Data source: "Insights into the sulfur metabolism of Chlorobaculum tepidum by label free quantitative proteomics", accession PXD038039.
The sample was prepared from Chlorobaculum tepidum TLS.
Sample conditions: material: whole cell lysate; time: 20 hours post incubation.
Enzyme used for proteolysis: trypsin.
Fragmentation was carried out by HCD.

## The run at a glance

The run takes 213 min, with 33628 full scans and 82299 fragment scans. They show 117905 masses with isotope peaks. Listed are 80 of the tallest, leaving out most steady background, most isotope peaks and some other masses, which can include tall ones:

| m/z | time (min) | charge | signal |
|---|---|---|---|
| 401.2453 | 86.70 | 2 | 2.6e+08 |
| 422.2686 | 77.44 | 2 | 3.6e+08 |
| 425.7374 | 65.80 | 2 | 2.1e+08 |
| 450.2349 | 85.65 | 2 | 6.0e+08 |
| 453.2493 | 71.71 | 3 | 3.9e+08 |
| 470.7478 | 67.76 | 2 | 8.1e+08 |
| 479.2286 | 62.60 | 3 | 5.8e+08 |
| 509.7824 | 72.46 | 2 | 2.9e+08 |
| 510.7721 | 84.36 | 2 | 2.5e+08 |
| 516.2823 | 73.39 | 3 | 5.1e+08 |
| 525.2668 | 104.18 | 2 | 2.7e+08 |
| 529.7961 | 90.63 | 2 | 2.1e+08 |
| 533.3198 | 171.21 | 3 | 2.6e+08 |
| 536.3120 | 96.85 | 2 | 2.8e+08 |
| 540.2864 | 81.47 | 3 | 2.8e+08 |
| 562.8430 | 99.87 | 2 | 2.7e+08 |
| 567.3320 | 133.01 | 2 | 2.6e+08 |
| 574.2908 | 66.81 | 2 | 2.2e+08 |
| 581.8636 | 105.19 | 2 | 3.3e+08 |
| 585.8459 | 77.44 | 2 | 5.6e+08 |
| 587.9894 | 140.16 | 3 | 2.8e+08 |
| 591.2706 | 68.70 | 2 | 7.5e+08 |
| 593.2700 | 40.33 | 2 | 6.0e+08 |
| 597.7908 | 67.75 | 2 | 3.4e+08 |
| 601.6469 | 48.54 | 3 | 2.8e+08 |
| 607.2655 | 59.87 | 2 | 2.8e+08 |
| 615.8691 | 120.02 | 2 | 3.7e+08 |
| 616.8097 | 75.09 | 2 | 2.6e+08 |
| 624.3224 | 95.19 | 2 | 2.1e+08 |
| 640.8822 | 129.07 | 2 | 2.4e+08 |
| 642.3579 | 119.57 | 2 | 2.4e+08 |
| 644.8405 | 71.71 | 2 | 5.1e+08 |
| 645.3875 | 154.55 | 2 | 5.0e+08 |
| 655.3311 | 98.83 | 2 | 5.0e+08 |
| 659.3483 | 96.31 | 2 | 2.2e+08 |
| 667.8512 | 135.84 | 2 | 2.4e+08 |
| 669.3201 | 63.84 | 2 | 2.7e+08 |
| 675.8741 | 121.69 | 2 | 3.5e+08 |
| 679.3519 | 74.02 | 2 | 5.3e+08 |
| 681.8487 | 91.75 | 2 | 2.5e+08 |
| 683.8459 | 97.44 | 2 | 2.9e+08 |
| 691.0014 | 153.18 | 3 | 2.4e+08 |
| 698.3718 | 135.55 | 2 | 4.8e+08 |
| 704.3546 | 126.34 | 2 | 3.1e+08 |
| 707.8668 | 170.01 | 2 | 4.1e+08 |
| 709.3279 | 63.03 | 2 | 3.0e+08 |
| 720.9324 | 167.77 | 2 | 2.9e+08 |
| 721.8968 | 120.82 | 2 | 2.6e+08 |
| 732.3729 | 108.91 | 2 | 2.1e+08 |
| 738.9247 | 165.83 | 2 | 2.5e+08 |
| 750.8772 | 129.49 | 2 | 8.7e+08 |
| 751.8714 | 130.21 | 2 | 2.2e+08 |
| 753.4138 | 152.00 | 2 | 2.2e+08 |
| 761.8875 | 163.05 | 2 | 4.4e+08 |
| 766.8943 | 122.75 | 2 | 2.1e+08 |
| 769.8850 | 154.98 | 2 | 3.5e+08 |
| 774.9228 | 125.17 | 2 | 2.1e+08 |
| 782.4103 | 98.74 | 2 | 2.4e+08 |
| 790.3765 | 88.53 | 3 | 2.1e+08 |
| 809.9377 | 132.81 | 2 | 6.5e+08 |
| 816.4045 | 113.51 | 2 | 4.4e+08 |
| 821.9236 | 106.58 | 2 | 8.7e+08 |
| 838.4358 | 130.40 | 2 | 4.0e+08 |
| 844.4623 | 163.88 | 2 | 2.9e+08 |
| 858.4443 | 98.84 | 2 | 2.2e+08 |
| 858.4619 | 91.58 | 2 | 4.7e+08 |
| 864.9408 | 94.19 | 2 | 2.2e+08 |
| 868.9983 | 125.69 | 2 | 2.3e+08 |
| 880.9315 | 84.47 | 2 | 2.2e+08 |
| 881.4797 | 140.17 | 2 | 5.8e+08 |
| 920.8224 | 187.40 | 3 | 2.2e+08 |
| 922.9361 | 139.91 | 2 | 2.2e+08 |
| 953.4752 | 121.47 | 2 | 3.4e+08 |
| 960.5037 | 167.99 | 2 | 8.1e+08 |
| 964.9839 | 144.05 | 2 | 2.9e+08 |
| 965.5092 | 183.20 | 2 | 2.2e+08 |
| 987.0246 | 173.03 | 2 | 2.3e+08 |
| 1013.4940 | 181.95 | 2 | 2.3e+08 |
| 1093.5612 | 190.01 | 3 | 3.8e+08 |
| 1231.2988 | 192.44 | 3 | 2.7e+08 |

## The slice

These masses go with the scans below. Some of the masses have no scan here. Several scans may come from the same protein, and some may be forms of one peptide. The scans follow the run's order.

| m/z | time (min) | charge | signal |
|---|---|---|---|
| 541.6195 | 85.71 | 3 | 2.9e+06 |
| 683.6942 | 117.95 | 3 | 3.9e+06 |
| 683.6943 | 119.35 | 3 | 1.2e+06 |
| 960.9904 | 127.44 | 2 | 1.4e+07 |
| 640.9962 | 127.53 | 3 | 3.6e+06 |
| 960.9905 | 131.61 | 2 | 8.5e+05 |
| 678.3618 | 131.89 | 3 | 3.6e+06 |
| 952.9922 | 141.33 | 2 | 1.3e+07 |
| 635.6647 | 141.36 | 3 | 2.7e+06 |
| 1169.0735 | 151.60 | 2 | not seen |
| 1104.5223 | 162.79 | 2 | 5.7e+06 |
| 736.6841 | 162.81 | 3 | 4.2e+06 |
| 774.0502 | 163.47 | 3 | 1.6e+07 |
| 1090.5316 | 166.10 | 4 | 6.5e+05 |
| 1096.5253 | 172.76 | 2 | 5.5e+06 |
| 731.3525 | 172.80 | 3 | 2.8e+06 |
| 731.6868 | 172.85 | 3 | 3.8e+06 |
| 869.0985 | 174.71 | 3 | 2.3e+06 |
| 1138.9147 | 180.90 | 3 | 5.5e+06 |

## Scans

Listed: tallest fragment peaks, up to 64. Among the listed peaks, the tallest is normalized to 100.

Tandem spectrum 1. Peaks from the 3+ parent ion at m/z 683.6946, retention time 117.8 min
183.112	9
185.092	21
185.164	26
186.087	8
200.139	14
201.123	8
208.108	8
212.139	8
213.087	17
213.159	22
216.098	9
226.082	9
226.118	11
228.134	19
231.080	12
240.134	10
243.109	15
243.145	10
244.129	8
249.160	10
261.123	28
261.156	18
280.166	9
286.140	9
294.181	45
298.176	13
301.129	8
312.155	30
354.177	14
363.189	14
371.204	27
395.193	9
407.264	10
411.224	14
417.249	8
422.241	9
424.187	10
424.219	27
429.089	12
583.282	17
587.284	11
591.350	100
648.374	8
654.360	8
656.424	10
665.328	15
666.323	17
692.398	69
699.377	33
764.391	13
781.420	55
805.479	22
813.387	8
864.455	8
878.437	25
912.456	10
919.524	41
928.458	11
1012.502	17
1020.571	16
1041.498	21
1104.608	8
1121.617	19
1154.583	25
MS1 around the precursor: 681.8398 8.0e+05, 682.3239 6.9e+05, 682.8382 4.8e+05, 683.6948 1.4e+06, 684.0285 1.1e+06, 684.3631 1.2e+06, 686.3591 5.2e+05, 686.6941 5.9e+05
Putative peptide: KNQPDVVM(+15.99)TTNITPSIFK (confidence 0.99)
From: Magnesium-protoporphyrin IX monomethyl ester oxidative cyclase, 66 kDa subunit (bchE, H2VFK1)
Assigned peaks: int. SI-H2O = 183.112 | int. PS = 185.092 | int. NI-CO = 200.139 | int. SI = 201.123 | int. PD = 213.087 | int. TN = 216.098 | b2-NH3 = 226.118 | int. NI = 228.134 | int. NQ = 243.109 | b2 = 243.145 | int. PSI-H2O = 280.166 | int. TPS = 286.140 | y2 = 294.181 | int. PSI = 298.176 | int. PDV = 312.155 | b3-NH3 = 354.177 | b3 = 371.204 | y3 = 407.264 | int. PDVV = 411.224 | b5 = 583.282 | y5 = 591.350 | b6-NH3 = 665.328 | y6 = 692.398 | b7-NH3 = 764.391 | b7 = 781.420 | y7 = 805.479 | b15-NH3^2 = 813.387 | b8-CH4SO = 864.455 | y8 = 919.524 | b8 = 928.458 | y9 = 1020.571 | y10 = 1121.617

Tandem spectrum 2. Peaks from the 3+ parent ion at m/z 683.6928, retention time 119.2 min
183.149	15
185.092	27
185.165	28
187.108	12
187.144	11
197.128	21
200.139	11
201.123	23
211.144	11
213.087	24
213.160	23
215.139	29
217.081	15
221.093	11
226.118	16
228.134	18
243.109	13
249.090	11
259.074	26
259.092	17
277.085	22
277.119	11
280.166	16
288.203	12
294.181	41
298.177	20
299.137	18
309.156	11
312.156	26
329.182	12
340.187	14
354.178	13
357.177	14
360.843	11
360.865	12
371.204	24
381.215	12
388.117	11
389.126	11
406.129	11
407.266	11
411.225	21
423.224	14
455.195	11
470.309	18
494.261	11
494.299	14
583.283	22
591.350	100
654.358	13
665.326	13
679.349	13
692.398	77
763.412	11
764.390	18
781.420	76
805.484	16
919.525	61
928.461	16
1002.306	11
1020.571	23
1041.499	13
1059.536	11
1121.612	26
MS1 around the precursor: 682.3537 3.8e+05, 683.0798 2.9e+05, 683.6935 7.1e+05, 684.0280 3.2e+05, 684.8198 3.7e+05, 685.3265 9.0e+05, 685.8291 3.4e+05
Same precursor as scan 1. The peaks in common include scan 1's y2, y3, y5, y6, y7, y8, y9 and y10.
Putative peptide: KNQPDVVM(+15.99)TTNITPSIFK (confidence 0.99)
From: Magnesium-protoporphyrin IX monomethyl ester oxidative cyclase, 66 kDa subunit (bchE, H2VFK1)
Assigned peaks: int. PS = 185.092 | int. IT-CO = 187.144 | int. IT-H2O = 197.128 | int. NI-CO = 200.139 | int. SI = 201.123 | int. PD = 213.087 | int. IT = 215.139 | b2-NH3 = 226.118 | int. NI = 228.134 | int. NQ = 243.109 | int. M(+15.99)T = 249.090 | int. PSI-H2O = 280.166 | y2 = 294.181 | int. PSI = 298.177 | int. PDV = 312.156 | int. TNI = 329.182 | b3-NH3 = 354.178 | b3 = 371.204 | y3 = 407.266 | int. PDVV = 411.225 | y4 = 494.299 | b5 = 583.283 | y5 = 591.350 | b6-NH3 = 665.326 | b12^2 = 679.349 | y6 = 692.398 | b7-H2O = 763.412 | b7-NH3 = 764.390 | b7 = 781.420 | y7 = 805.484 | y8 = 919.525 | b8 = 928.461 | y9 = 1020.571 | y10 = 1121.612

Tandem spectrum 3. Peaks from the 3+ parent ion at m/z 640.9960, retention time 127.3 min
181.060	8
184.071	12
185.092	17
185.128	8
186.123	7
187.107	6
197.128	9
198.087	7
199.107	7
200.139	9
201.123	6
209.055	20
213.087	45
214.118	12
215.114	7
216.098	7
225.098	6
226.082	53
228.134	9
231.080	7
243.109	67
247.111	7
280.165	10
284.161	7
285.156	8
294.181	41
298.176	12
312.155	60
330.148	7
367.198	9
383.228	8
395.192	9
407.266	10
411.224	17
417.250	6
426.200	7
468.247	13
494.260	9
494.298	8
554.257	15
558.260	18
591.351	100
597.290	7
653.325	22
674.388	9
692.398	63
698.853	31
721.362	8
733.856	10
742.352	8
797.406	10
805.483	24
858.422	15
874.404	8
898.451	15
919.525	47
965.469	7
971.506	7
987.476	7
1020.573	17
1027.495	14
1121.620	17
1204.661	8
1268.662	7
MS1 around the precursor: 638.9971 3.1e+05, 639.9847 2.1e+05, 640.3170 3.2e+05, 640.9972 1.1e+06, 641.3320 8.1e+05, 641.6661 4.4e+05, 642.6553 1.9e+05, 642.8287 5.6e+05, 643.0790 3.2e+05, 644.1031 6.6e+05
Compared with scan 2, this peptide measures about 128.09 Da lighter. Recurring here: that scan's y3, y4, y5, y6, y7, y8, y9 and y10. Shifted by that mass: scan 2's b3 to 243.109 (b2 here), b7 to 653.325 (b6 here).
Putative peptide: NQPDVVM(+15.99)TTNITPSIFK (confidence 0.99)
From: Magnesium-protoporphyrin IX monomethyl ester oxidative cyclase, 66 kDa subunit (bchE, H2VFK1)
Assigned peaks: int. PS = 185.092 | int. TN-H2O = 198.087 | int. TP = 199.107 | int. NI-CO = 200.139 | int. SI = 201.123 | int. PD = 213.087 | a2 = 215.114 | int. TN = 216.098 | b2-H2O = 225.098 | b2-NH3 = 226.082 | int. NI = 228.134 | b2 = 243.109 | int. VM(+15.99) = 247.111 | int. PSI-H2O = 280.165 | y2 = 294.181 | int. PSI = 298.176 | int. PDV = 312.155 | y3 = 407.266 | int. PDVV = 411.224 | y4 = 494.298 | b5 = 554.257 | int. PDVVM(+15.99) = 558.260 | y5 = 591.351 | b6 = 653.325 | y6-H2O = 674.388 | y6 = 692.398 | y7 = 805.483 | y8 = 919.525 | y9 = 1020.573 | y10 = 1121.620 | y11-CH4SO = 1204.661 | y11 = 1268.662

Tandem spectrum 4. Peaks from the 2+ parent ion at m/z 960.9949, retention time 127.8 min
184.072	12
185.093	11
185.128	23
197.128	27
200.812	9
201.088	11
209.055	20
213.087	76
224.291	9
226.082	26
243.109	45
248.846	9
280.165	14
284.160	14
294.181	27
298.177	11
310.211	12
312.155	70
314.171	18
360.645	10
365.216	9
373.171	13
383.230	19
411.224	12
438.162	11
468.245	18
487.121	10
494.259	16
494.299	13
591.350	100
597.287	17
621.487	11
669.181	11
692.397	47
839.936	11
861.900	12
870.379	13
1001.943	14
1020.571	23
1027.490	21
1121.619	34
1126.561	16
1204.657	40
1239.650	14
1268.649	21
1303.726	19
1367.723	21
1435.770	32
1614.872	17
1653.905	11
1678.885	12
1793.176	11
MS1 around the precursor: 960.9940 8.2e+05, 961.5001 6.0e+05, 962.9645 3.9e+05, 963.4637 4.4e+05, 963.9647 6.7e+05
Same neutral mass as scan 3, at another charge. The peaks in common include scan 3's b2, y2, y4, y5, y6, y9, y10 and y11.
Putative peptide: NQPDVVM(+15.99)TTNITPSIFK (confidence 0.99)
From: Magnesium-protoporphyrin IX monomethyl ester oxidative cyclase, 66 kDa subunit (bchE, H2VFK1)
Assigned peaks: b2-NH3 = 226.082 | b2 = 243.109 | int. PSI-H2O = 280.165 | y2 = 294.181 | int. PSI = 298.177 | int. PDV = 312.155 | int. DVV = 314.171 | int. PDVV = 411.224 | b4-NH3 = 438.162 | y4 = 494.299 | y5 = 591.350 | y6 = 692.397 | y15^2 = 839.936 | y9 = 1020.571 | y10 = 1121.619 | y11-CH4SO = 1204.657 | y11 = 1268.649 | y12-CH4SO = 1303.726 | y12 = 1367.723 | y15-CH4SO = 1614.872 | y15 = 1678.885

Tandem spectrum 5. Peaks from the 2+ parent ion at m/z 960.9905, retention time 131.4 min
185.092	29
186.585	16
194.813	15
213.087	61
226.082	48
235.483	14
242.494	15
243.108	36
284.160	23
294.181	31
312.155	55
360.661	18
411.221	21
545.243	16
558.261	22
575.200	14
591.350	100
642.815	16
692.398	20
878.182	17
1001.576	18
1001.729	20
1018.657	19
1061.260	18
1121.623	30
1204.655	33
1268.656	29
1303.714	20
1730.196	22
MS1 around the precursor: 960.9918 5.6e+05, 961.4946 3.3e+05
Same neutral mass as scan 3, at another charge, but 4 min later. Recurring here: scan 3's b2, y2, y5, y6, y10 and y11.
Putative peptide: NQPDVVM(+15.99)TTNITPSIFK (confidence 0.90)
From: Magnesium-protoporphyrin IX monomethyl ester oxidative cyclase, 66 kDa subunit (bchE, H2VFK1)
Assigned peaks: b2-NH3 = 226.082 | b2 = 243.108 | y2 = 294.181 | int. PDV = 312.155 | int. PDVV = 411.221 | int. PDVVM(+15.99) = 558.261 | y5 = 591.350 | y6 = 692.398 | y10 = 1121.623 | y11-CH4SO = 1204.655 | y11 = 1268.656

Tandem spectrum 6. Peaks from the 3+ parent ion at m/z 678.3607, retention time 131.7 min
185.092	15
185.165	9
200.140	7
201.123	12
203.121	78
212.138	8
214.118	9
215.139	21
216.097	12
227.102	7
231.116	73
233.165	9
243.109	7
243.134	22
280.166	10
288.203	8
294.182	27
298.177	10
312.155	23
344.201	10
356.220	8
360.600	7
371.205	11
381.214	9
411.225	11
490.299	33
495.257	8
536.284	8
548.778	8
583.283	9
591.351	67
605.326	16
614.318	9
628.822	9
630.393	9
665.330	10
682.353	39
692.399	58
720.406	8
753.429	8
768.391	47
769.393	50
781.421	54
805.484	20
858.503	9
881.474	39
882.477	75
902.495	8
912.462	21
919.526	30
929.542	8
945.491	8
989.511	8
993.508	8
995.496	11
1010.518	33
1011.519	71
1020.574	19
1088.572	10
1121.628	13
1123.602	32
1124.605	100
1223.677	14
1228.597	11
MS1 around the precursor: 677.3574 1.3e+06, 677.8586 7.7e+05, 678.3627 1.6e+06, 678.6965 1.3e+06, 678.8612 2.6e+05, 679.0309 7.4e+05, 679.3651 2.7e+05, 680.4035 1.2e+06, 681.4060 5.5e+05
Compared with scan 2, the neutral mass is about 16.00 Da lighter. Shared peaks include scan 2's b7, y2, y5, y6, y7, y8, y9 and y10. Shifted by that mass: that scan's b8 to 912.462.
Putative peptide: KNQPDVVMTTNITPSIFK (confidence 0.99)
From: Magnesium-protoporphyrin IX monomethyl ester oxidative cyclase, 66 kDa subunit (bchE, H2VFK1)
Assigned peaks: int. PSI-H2O = 280.166 | y2 = 294.182 | int. PSI = 298.177 | int. PDV = 312.155 | b3 = 371.205 | int. PDVV = 411.225 | b10-H2O^2 = 548.778 | b5 = 583.283 | y5 = 591.351 | b6-NH3 = 665.330 | b6 = 682.353 | y6 = 692.399 | a7 = 753.429 | b7 = 781.421 | y7 = 805.484 | y8-NH3 = 902.495 | b8 = 912.462 | y8 = 919.526 | b9-H2O = 995.496 | y9 = 1020.574 | y10 = 1121.628 | b11 = 1228.597
Likely interfering peptide: MVIELYDTTLR/2 at m/z 677.36, with b2 = 231.116 | y2 = 288.203 | b3 = 344.201 | y4 = 490.299 | y5 = 605.326 | y6 = 768.391 | y7 = 881.474 | y8 = 1010.518 | y9 = 1123.602

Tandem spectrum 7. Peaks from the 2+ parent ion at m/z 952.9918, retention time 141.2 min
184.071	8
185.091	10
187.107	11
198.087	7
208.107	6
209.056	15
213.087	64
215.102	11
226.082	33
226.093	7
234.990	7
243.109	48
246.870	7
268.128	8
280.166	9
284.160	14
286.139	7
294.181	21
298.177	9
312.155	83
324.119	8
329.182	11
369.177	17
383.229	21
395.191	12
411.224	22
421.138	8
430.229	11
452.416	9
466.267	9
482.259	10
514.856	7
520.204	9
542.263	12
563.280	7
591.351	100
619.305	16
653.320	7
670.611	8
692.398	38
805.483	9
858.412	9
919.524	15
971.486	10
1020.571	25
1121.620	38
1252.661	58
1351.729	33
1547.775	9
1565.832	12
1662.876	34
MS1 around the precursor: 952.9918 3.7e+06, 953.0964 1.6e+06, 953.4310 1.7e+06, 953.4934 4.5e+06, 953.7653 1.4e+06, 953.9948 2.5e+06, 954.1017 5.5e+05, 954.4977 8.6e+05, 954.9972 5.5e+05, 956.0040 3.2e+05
Against scan 3, this peptide measures about 16.00 Da lighter. Shared peaks include that scan's b6, y2, y5, y6, y7, y8, y9 and y10. Moved by the same mass: scan 3's y11 to 1252.661.
Putative peptide: NQPDVVMTTNITPSIFK (confidence 0.99)
From: Magnesium-protoporphyrin IX monomethyl ester oxidative cyclase, 66 kDa subunit (bchE, H2VFK1)
Assigned peaks: int. PS = 185.091 | int. DV-CO = 187.107 | int. PD = 213.087 | int. DV = 215.102 | b2-NH3 = 226.082 | b2 = 243.109 | int. TPS-H2O = 268.128 | int. PSI-H2O = 280.166 | int. TPS = 286.139 | y2 = 294.181 | int. PSI = 298.177 | int. PDV = 312.155 | int. TNI = 329.182 | int. PDVV = 411.224 | int. TTNI = 430.229 | int. PDVVM = 542.263 | y5 = 591.351 | b6 = 653.320 | y6 = 692.398 | y7 = 805.483 | y8 = 919.524 | y9 = 1020.571 | y10 = 1121.620 | y11 = 1252.661 | y12 = 1351.729 | y14 = 1565.832 | y15 = 1662.876

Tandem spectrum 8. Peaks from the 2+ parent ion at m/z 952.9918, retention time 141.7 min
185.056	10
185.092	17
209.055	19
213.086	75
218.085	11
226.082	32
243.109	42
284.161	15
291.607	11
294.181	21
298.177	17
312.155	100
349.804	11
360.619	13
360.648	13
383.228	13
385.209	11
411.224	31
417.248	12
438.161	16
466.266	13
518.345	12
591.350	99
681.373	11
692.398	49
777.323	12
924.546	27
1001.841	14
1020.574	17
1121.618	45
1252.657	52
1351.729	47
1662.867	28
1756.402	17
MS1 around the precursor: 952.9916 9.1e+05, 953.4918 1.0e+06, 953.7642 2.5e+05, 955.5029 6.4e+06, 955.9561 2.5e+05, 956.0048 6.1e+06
Same precursor as scan 7. The peaks in common include scan 7's y2, y5, y6, y9, y10, y11, y12 and y15.
Putative peptide: NQPDVVMTTNITPSIFK (confidence 0.99)
From: Magnesium-protoporphyrin IX monomethyl ester oxidative cyclase, 66 kDa subunit (bchE, H2VFK1)
Assigned peaks: int. PS = 185.092 | int. PD = 213.086 | b2-NH3 = 226.082 | b2 = 243.109 | y2 = 294.181 | int. PSI = 298.177 | int. PDV = 312.155 | int. PDVV = 411.224 | b4-NH3 = 438.161 | y5 = 591.350 | y6 = 692.398 | y9 = 1020.574 | y10 = 1121.618 | y11 = 1252.657 | y12 = 1351.729 | y15 = 1662.867

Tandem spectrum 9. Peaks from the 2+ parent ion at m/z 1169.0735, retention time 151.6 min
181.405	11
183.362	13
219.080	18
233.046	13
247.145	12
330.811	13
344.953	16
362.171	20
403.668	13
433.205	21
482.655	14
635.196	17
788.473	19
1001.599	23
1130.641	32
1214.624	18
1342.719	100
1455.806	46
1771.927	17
Putative peptide: FVDAM(+15.99)ADDLPDETIEEIIRK via the M+1 peak (confidence 0.90)
From: Magnesium-protoporphyrin IX monomethyl ester oxidative cyclase, 66 kDa subunit (bchE, H2VFK1)
Assigned peaks: int. AM(+15.99) = 219.080 | b2 = 247.145 | b3 = 362.171 | b4 = 433.205 | y8 = 1001.599 | y9 = 1130.641 | y11 = 1342.719 | y12 = 1455.806

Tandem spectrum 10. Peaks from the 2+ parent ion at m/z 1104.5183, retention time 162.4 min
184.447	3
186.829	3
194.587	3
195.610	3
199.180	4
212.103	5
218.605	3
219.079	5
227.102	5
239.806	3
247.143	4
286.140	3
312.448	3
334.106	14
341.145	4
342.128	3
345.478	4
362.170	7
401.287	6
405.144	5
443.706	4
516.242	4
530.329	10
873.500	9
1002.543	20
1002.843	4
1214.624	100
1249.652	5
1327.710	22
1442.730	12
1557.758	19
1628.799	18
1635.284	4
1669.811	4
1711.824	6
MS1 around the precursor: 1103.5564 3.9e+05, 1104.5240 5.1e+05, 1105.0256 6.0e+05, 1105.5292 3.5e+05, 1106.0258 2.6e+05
Putative peptide: FVDAM(+15.99)ADDLPDETIEEIIR (confidence 0.99)
From: Magnesium-protoporphyrin IX monomethyl ester oxidative cyclase, 66 kDa subunit (bchE, H2VFK1)
Assigned peaks: int. AM(+15.99) = 219.079 | b2 = 247.143 | int. VDA = 286.140 | int. DAM(+15.99) = 334.106 | int. PDE = 342.128 | b3 = 362.170 | y3 = 401.287 | int. DAM(+15.99)A = 405.144 | b5-CH4SO = 516.242 | y4 = 530.329 | y7 = 873.500 | y8 = 1002.543 | y10 = 1214.624 | y11 = 1327.710 | y12 = 1442.730 | y13 = 1557.758 | y14 = 1628.799 | y15-CH4SO = 1711.824

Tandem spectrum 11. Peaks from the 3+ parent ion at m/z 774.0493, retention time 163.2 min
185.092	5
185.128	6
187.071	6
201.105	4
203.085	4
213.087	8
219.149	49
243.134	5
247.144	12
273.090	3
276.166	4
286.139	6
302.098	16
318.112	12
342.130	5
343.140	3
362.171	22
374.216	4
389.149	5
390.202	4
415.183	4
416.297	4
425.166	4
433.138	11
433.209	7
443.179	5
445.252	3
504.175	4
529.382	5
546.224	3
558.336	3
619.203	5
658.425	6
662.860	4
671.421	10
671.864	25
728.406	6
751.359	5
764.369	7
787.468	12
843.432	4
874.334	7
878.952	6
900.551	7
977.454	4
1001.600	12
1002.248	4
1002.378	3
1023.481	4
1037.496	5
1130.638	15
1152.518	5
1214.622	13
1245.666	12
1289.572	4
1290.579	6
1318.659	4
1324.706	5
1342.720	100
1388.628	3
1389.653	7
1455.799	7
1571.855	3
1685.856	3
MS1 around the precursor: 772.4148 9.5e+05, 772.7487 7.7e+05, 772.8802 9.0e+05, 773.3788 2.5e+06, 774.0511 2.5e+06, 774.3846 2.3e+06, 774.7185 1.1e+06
Putative peptide: FVDAMADDLPDETIEEIIRK (confidence 0.99)
From: Magnesium-protoporphyrin IX monomethyl ester oxidative cyclase, 66 kDa subunit (bchE, H2VFK1)
Assigned peaks: int. PD-CO = 185.092 | int. DA = 187.071 | int. AM = 203.085 | int. PD = 213.087 | a2 = 219.149 | int. IE = 243.134 | b2 = 247.144 | int. VDA = 286.139 | int. ADD = 302.098 | int. DAM = 318.112 | int. PDE = 342.130 | b3 = 362.171 | int. DAMA = 389.149 | int. ADDL = 415.183 | y3 = 416.297 | int. MADD = 433.138 | b4 = 433.209 | int. PDET = 443.179 | y4 = 529.382 | y5 = 658.425 | y11-H2O^2 = 662.860 | y11^2 = 671.864 | y12^2 = 728.406 | y6 = 787.468 | y14^2 = 843.432 | y15^2 = 878.952 | y7 = 900.551 | y8 = 1001.600 | y18^2 = 1037.496 | y9 = 1130.638 | y10 = 1245.666 | y11-H2O = 1324.706 | y11 = 1342.720 | y12 = 1455.799 | y14 = 1685.856

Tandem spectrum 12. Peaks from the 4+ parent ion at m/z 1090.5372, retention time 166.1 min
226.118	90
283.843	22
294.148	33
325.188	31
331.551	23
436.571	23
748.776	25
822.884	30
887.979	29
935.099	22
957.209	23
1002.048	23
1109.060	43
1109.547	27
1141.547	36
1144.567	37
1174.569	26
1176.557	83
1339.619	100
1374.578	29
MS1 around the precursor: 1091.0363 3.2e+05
Putative peptide: TIMGGIHSTFMYPQVLTEAPETDYVVRGEGEEVTVN(+0.98)LM(+15.99)K (confidence 0.35); alternatively TIMGGIHSTFMYPQVLTEAPETDYVVRGEGEEVTVNLM(+15.99)K via the M+1 peak (confidence 0.25)
The 1 Da shift has two readings: isotope or deamidation.
From: Magnesium-protoporphyrin IX monomethyl ester oxidative cyclase, 66 kDa subunit (bchE, H2VFK1), if the peptide is right
Assigned peaks for the first candidate: y2 = 294.148 | int. PQV = 325.188 | y20-CH4SO^2 = 1109.547 | y20^2 = 1141.547 | b11 = 1176.557 | b12 = 1339.619

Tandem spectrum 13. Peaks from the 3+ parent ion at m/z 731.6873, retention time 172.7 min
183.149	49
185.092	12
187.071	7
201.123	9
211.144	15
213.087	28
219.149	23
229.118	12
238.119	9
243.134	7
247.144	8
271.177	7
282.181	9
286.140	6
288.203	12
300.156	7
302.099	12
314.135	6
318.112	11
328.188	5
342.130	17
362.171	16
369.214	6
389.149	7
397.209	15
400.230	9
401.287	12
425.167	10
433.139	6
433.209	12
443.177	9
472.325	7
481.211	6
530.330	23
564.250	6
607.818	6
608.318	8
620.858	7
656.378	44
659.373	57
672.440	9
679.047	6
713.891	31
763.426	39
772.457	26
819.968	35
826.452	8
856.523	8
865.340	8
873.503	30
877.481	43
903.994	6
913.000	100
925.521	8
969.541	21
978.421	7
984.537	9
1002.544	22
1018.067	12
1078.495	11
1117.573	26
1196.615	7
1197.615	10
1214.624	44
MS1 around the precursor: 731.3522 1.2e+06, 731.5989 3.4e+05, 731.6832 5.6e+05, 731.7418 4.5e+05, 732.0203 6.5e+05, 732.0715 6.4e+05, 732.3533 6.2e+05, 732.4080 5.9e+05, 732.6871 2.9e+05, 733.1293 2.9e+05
Putative peptide: FVDAMADDLPDETIEEIIR via the M+1 peak (confidence 0.99)
From: Magnesium-protoporphyrin IX monomethyl ester oxidative cyclase, 66 kDa subunit (bchE, H2VFK1)
Assigned peaks: a2 = 219.149 | b2 = 247.144 | y2-NH3 = 271.177 | int. VDA = 286.140 | y2 = 288.203 | int. ADD = 302.099 | int. DAM = 318.112 | int. PDE = 342.130 | b3 = 362.171 | int. DAMA = 389.149 | y3 = 401.287 | int. MADD = 433.139 | b4 = 433.209 | int. PDET = 443.177 | y4 = 530.330 | b5 = 564.250 | y10^2 = 607.818 | y10^2 isotope = 608.318 | y5 = 659.373 | y6 = 772.457 | b8 = 865.340 | y7 = 873.503 | b9 = 978.421 | y8-H2O = 984.537 | y8 = 1002.544 | y9 = 1117.573 | y10-H2O = 1196.615 | y10-H2O isotope = 1197.615 | y10 = 1214.624

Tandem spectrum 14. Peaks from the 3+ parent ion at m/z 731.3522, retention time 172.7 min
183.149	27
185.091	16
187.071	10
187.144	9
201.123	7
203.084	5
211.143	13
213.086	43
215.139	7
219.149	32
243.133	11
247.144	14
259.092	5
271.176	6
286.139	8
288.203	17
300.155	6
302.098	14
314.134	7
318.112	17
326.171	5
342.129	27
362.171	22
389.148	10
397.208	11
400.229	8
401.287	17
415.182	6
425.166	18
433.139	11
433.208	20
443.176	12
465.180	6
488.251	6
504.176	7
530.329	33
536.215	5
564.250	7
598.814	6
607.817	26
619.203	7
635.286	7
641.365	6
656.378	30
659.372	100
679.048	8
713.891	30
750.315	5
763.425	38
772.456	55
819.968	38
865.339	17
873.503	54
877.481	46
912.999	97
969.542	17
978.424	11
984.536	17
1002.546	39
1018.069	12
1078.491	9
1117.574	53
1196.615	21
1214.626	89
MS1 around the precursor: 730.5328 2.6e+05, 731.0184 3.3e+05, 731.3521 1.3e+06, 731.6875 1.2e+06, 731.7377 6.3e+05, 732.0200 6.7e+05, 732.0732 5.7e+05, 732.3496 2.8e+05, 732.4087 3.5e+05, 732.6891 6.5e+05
Against scan 10, the neutral mass is about 15.99 Da lighter. Shared peaks include that scan's b2, b3, y3, y4, y7, y8 and y10.
Putative peptide: FVDAMADDLPDETIEEIIR (confidence 0.99)
From: Magnesium-protoporphyrin IX monomethyl ester oxidative cyclase, 66 kDa subunit (bchE, H2VFK1)
Assigned peaks: int. LP-CO = 183.149 | int. PD-CO = 185.091 | int. DA = 187.071 | int. TI-CO = 187.144 | int. AM = 203.084 | int. LP = 211.143 | int. PD = 213.086 | int. TI = 215.139 | a2 = 219.149 | int. IE = 243.133 | b2 = 247.144 | int. EE = 259.092 | y2-NH3 = 271.176 | int. VDA = 286.139 | y2 = 288.203 | int. ADD = 302.098 | int. DAM = 318.112 | int. DLP = 326.171 | int. PDE = 342.129 | b3 = 362.171 | int. DAMA = 389.148 | y3 = 401.287 | int. ADDL = 415.182 | int. MADD = 433.139 | b4 = 433.208 | int. PDET = 443.176 | y4 = 530.329 | b5 = 564.250 | y10-H2O^2 = 598.814 | y10^2 = 607.817 | b6 = 635.286 | y5-H2O = 641.365 | y5 = 659.372 | b7 = 750.315 | y6 = 772.456 | b8 = 865.339 | y7 = 873.503 | b9 = 978.424 | y8-H2O = 984.536 | y8 = 1002.546 | y9 = 1117.574 | y10-H2O = 1196.615 | y10 = 1214.626

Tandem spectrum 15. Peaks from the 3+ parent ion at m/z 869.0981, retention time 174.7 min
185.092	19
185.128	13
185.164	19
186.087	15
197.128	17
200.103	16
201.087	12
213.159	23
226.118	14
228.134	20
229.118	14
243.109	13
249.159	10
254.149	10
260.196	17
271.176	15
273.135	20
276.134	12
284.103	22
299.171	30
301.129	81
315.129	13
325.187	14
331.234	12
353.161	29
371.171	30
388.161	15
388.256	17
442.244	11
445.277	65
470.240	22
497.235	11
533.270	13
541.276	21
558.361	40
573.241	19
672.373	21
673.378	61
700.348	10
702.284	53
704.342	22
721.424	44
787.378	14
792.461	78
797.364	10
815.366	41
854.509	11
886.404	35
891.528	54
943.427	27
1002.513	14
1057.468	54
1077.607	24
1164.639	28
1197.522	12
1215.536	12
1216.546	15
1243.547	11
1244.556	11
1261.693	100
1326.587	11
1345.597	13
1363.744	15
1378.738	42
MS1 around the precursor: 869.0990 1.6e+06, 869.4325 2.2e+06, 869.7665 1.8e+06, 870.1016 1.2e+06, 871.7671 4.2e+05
Putative peptide: YHSGGAEIAGNWTPSWVAYIGGALK (confidence 0.99)
From: Magnesium-protoporphyrin IX monomethyl ester oxidative cyclase, 66 kDa subunit (bchE, H2VFK1)
Assigned peaks: int. PS = 185.092 | int. IA = 185.128 | int. GGA = 186.087 | int. AE = 201.087 | int. IGG = 228.134 | int. AGN = 243.109 | y2 = 260.196 | a2 = 273.135 | int. IGGA = 299.171 | b2 = 301.129 | int. GGAE = 315.129 | y3 = 331.234 | int. PSW-H2O = 353.161 | int. PSW = 371.171 | b3 = 388.161 | y4 = 388.256 | y5 = 445.277 | int. PSWV = 470.240 | int. PSWVA = 541.276 | y6 = 558.361 | b6 = 573.241 | b7 = 702.284 | int. PSWVAY = 704.342 | y7 = 721.424 | a8 = 787.378 | y8 = 792.461 | b8-H2O = 797.364 | b8 = 815.366 | b9 = 886.404 | y9 = 891.528 | b10 = 943.427 | b11 = 1057.468 | y10 = 1077.607 | y11 = 1164.639 | b12 = 1243.547 | b12 isotope = 1244.556 | y12 = 1261.693 | b13-H2O = 1326.587

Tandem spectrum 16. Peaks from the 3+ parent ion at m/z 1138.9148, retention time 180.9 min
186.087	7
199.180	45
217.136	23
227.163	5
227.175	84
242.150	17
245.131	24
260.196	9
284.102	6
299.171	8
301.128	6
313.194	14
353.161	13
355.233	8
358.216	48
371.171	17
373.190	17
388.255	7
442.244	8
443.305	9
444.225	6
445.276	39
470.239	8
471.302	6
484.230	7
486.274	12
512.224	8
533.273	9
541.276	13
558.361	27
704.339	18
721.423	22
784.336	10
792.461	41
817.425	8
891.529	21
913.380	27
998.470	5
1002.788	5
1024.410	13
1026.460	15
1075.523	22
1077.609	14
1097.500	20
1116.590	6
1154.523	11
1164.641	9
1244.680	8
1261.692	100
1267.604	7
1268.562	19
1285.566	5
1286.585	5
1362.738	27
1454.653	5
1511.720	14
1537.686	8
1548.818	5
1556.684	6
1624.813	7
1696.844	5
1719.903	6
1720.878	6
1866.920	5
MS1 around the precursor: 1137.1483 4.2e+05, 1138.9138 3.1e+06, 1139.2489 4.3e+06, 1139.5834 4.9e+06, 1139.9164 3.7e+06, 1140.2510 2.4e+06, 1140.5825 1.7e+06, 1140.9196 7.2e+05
Against scan 15, the neutral mass is about 809.45 Da heavier. Shared peaks include scan 15's y5, y6, y7, y8, y9, y10, y11 and y12. Moved by the same mass: scan 15's b7 to 1511.720 (b14 here), b8 to 1624.813 (b15 here), b11 to 1866.920 (b18 here).
Putative peptide: ILMIQPNYHSGGAEIAGNWTPSWVAYIGGALK (confidence 0.99)
From: Magnesium-protoporphyrin IX monomethyl ester oxidative cyclase, 66 kDa subunit (bchE, H2VFK1)
Assigned peaks: int. GGA = 186.087 | a2 = 199.180 | int. LM-CO = 217.136 | b2 = 227.175 | int. IQ = 242.150 | int. LM = 245.131 | y2 = 260.196 | int. IGGA = 299.171 | int. YH = 301.128 | int. PSW-H2O = 353.161 | b3 = 358.216 | int. PSW = 371.171 | int. MIQ = 373.190 | y4 = 388.255 | a4 = 443.305 | int. SWVA = 444.225 | y5 = 445.276 | int. MIQP = 470.239 | b4 = 471.302 | int. LMIQ = 486.274 | int. PNYH = 512.224 | int. PSWVA = 541.276 | y6 = 558.361 | int. PSWVAY = 704.339 | y7 = 721.423 | y8 = 792.461 | y9 = 891.529 | y10 = 1077.609 | y11 = 1164.641 | y12 = 1261.692 | y13 = 1362.738 | b14 = 1511.720 | y14 = 1548.818 | b15 = 1624.813 | b18 = 1866.920

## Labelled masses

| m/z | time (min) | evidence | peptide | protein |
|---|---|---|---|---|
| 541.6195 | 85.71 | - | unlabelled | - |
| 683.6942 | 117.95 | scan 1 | KNQPDVVM(+15.99)TTNITPSIFK | bchE |
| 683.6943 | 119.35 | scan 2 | KNQPDVVM(+15.99)TTNITPSIFK | bchE |
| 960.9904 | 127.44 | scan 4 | NQPDVVM(+15.99)TTNITPSIFK | bchE |
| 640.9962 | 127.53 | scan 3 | NQPDVVM(+15.99)TTNITPSIFK | bchE |
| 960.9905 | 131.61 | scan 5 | NQPDVVM(+15.99)TTNITPSIFK | bchE |
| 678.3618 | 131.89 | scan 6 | KNQPDVVMTTNITPSIFK | bchE |
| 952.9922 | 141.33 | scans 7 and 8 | NQPDVVMTTNITPSIFK | bchE |
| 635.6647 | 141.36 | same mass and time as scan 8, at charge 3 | NQPDVVMTTNITPSIFK | bchE |
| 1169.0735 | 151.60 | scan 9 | FVDAM(+15.99)ADDLPDETIEEIIRK via the M+1 peak | bchE |
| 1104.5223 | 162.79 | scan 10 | FVDAM(+15.99)ADDLPDETIEEIIR | bchE |
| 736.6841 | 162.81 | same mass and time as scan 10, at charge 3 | FVDAM(+15.99)ADDLPDETIEEIIR | bchE |
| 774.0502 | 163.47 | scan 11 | FVDAMADDLPDETIEEIIRK | bchE |
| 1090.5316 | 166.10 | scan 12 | TIMGGIHSTFMYPQVLTEAPETDYVVRGEGEEVTVN(+0.98)LM(+15.99)K (only a guess) | bchE, if the peptide is right |
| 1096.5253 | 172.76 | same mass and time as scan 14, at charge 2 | FVDAMADDLPDETIEEIIR | bchE |
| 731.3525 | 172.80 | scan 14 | FVDAMADDLPDETIEEIIR | bchE |
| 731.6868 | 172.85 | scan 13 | FVDAMADDLPDETIEEIIR via the M+1 peak | bchE |
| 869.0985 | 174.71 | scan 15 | YHSGGAEIAGNWTPSWVAYIGGALK | bchE |
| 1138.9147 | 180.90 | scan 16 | ILMIQPNYHSGGAEIAGNWTPSWVAYIGGALK | bchE |

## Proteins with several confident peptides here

- Scans 1, 2, 3, 4, 5, 6, 7, 8, 9, 10, 11, 13, 14, 15 and 16: 6 peptides of Magnesium-protoporphyrin IX monomethyl ester oxidative cyclase, 66 kDa subunit (bchE, H2VFK1). These scans cover residues 3-34 and 43-79 of its 546 residues. Scan 12 may belong here too.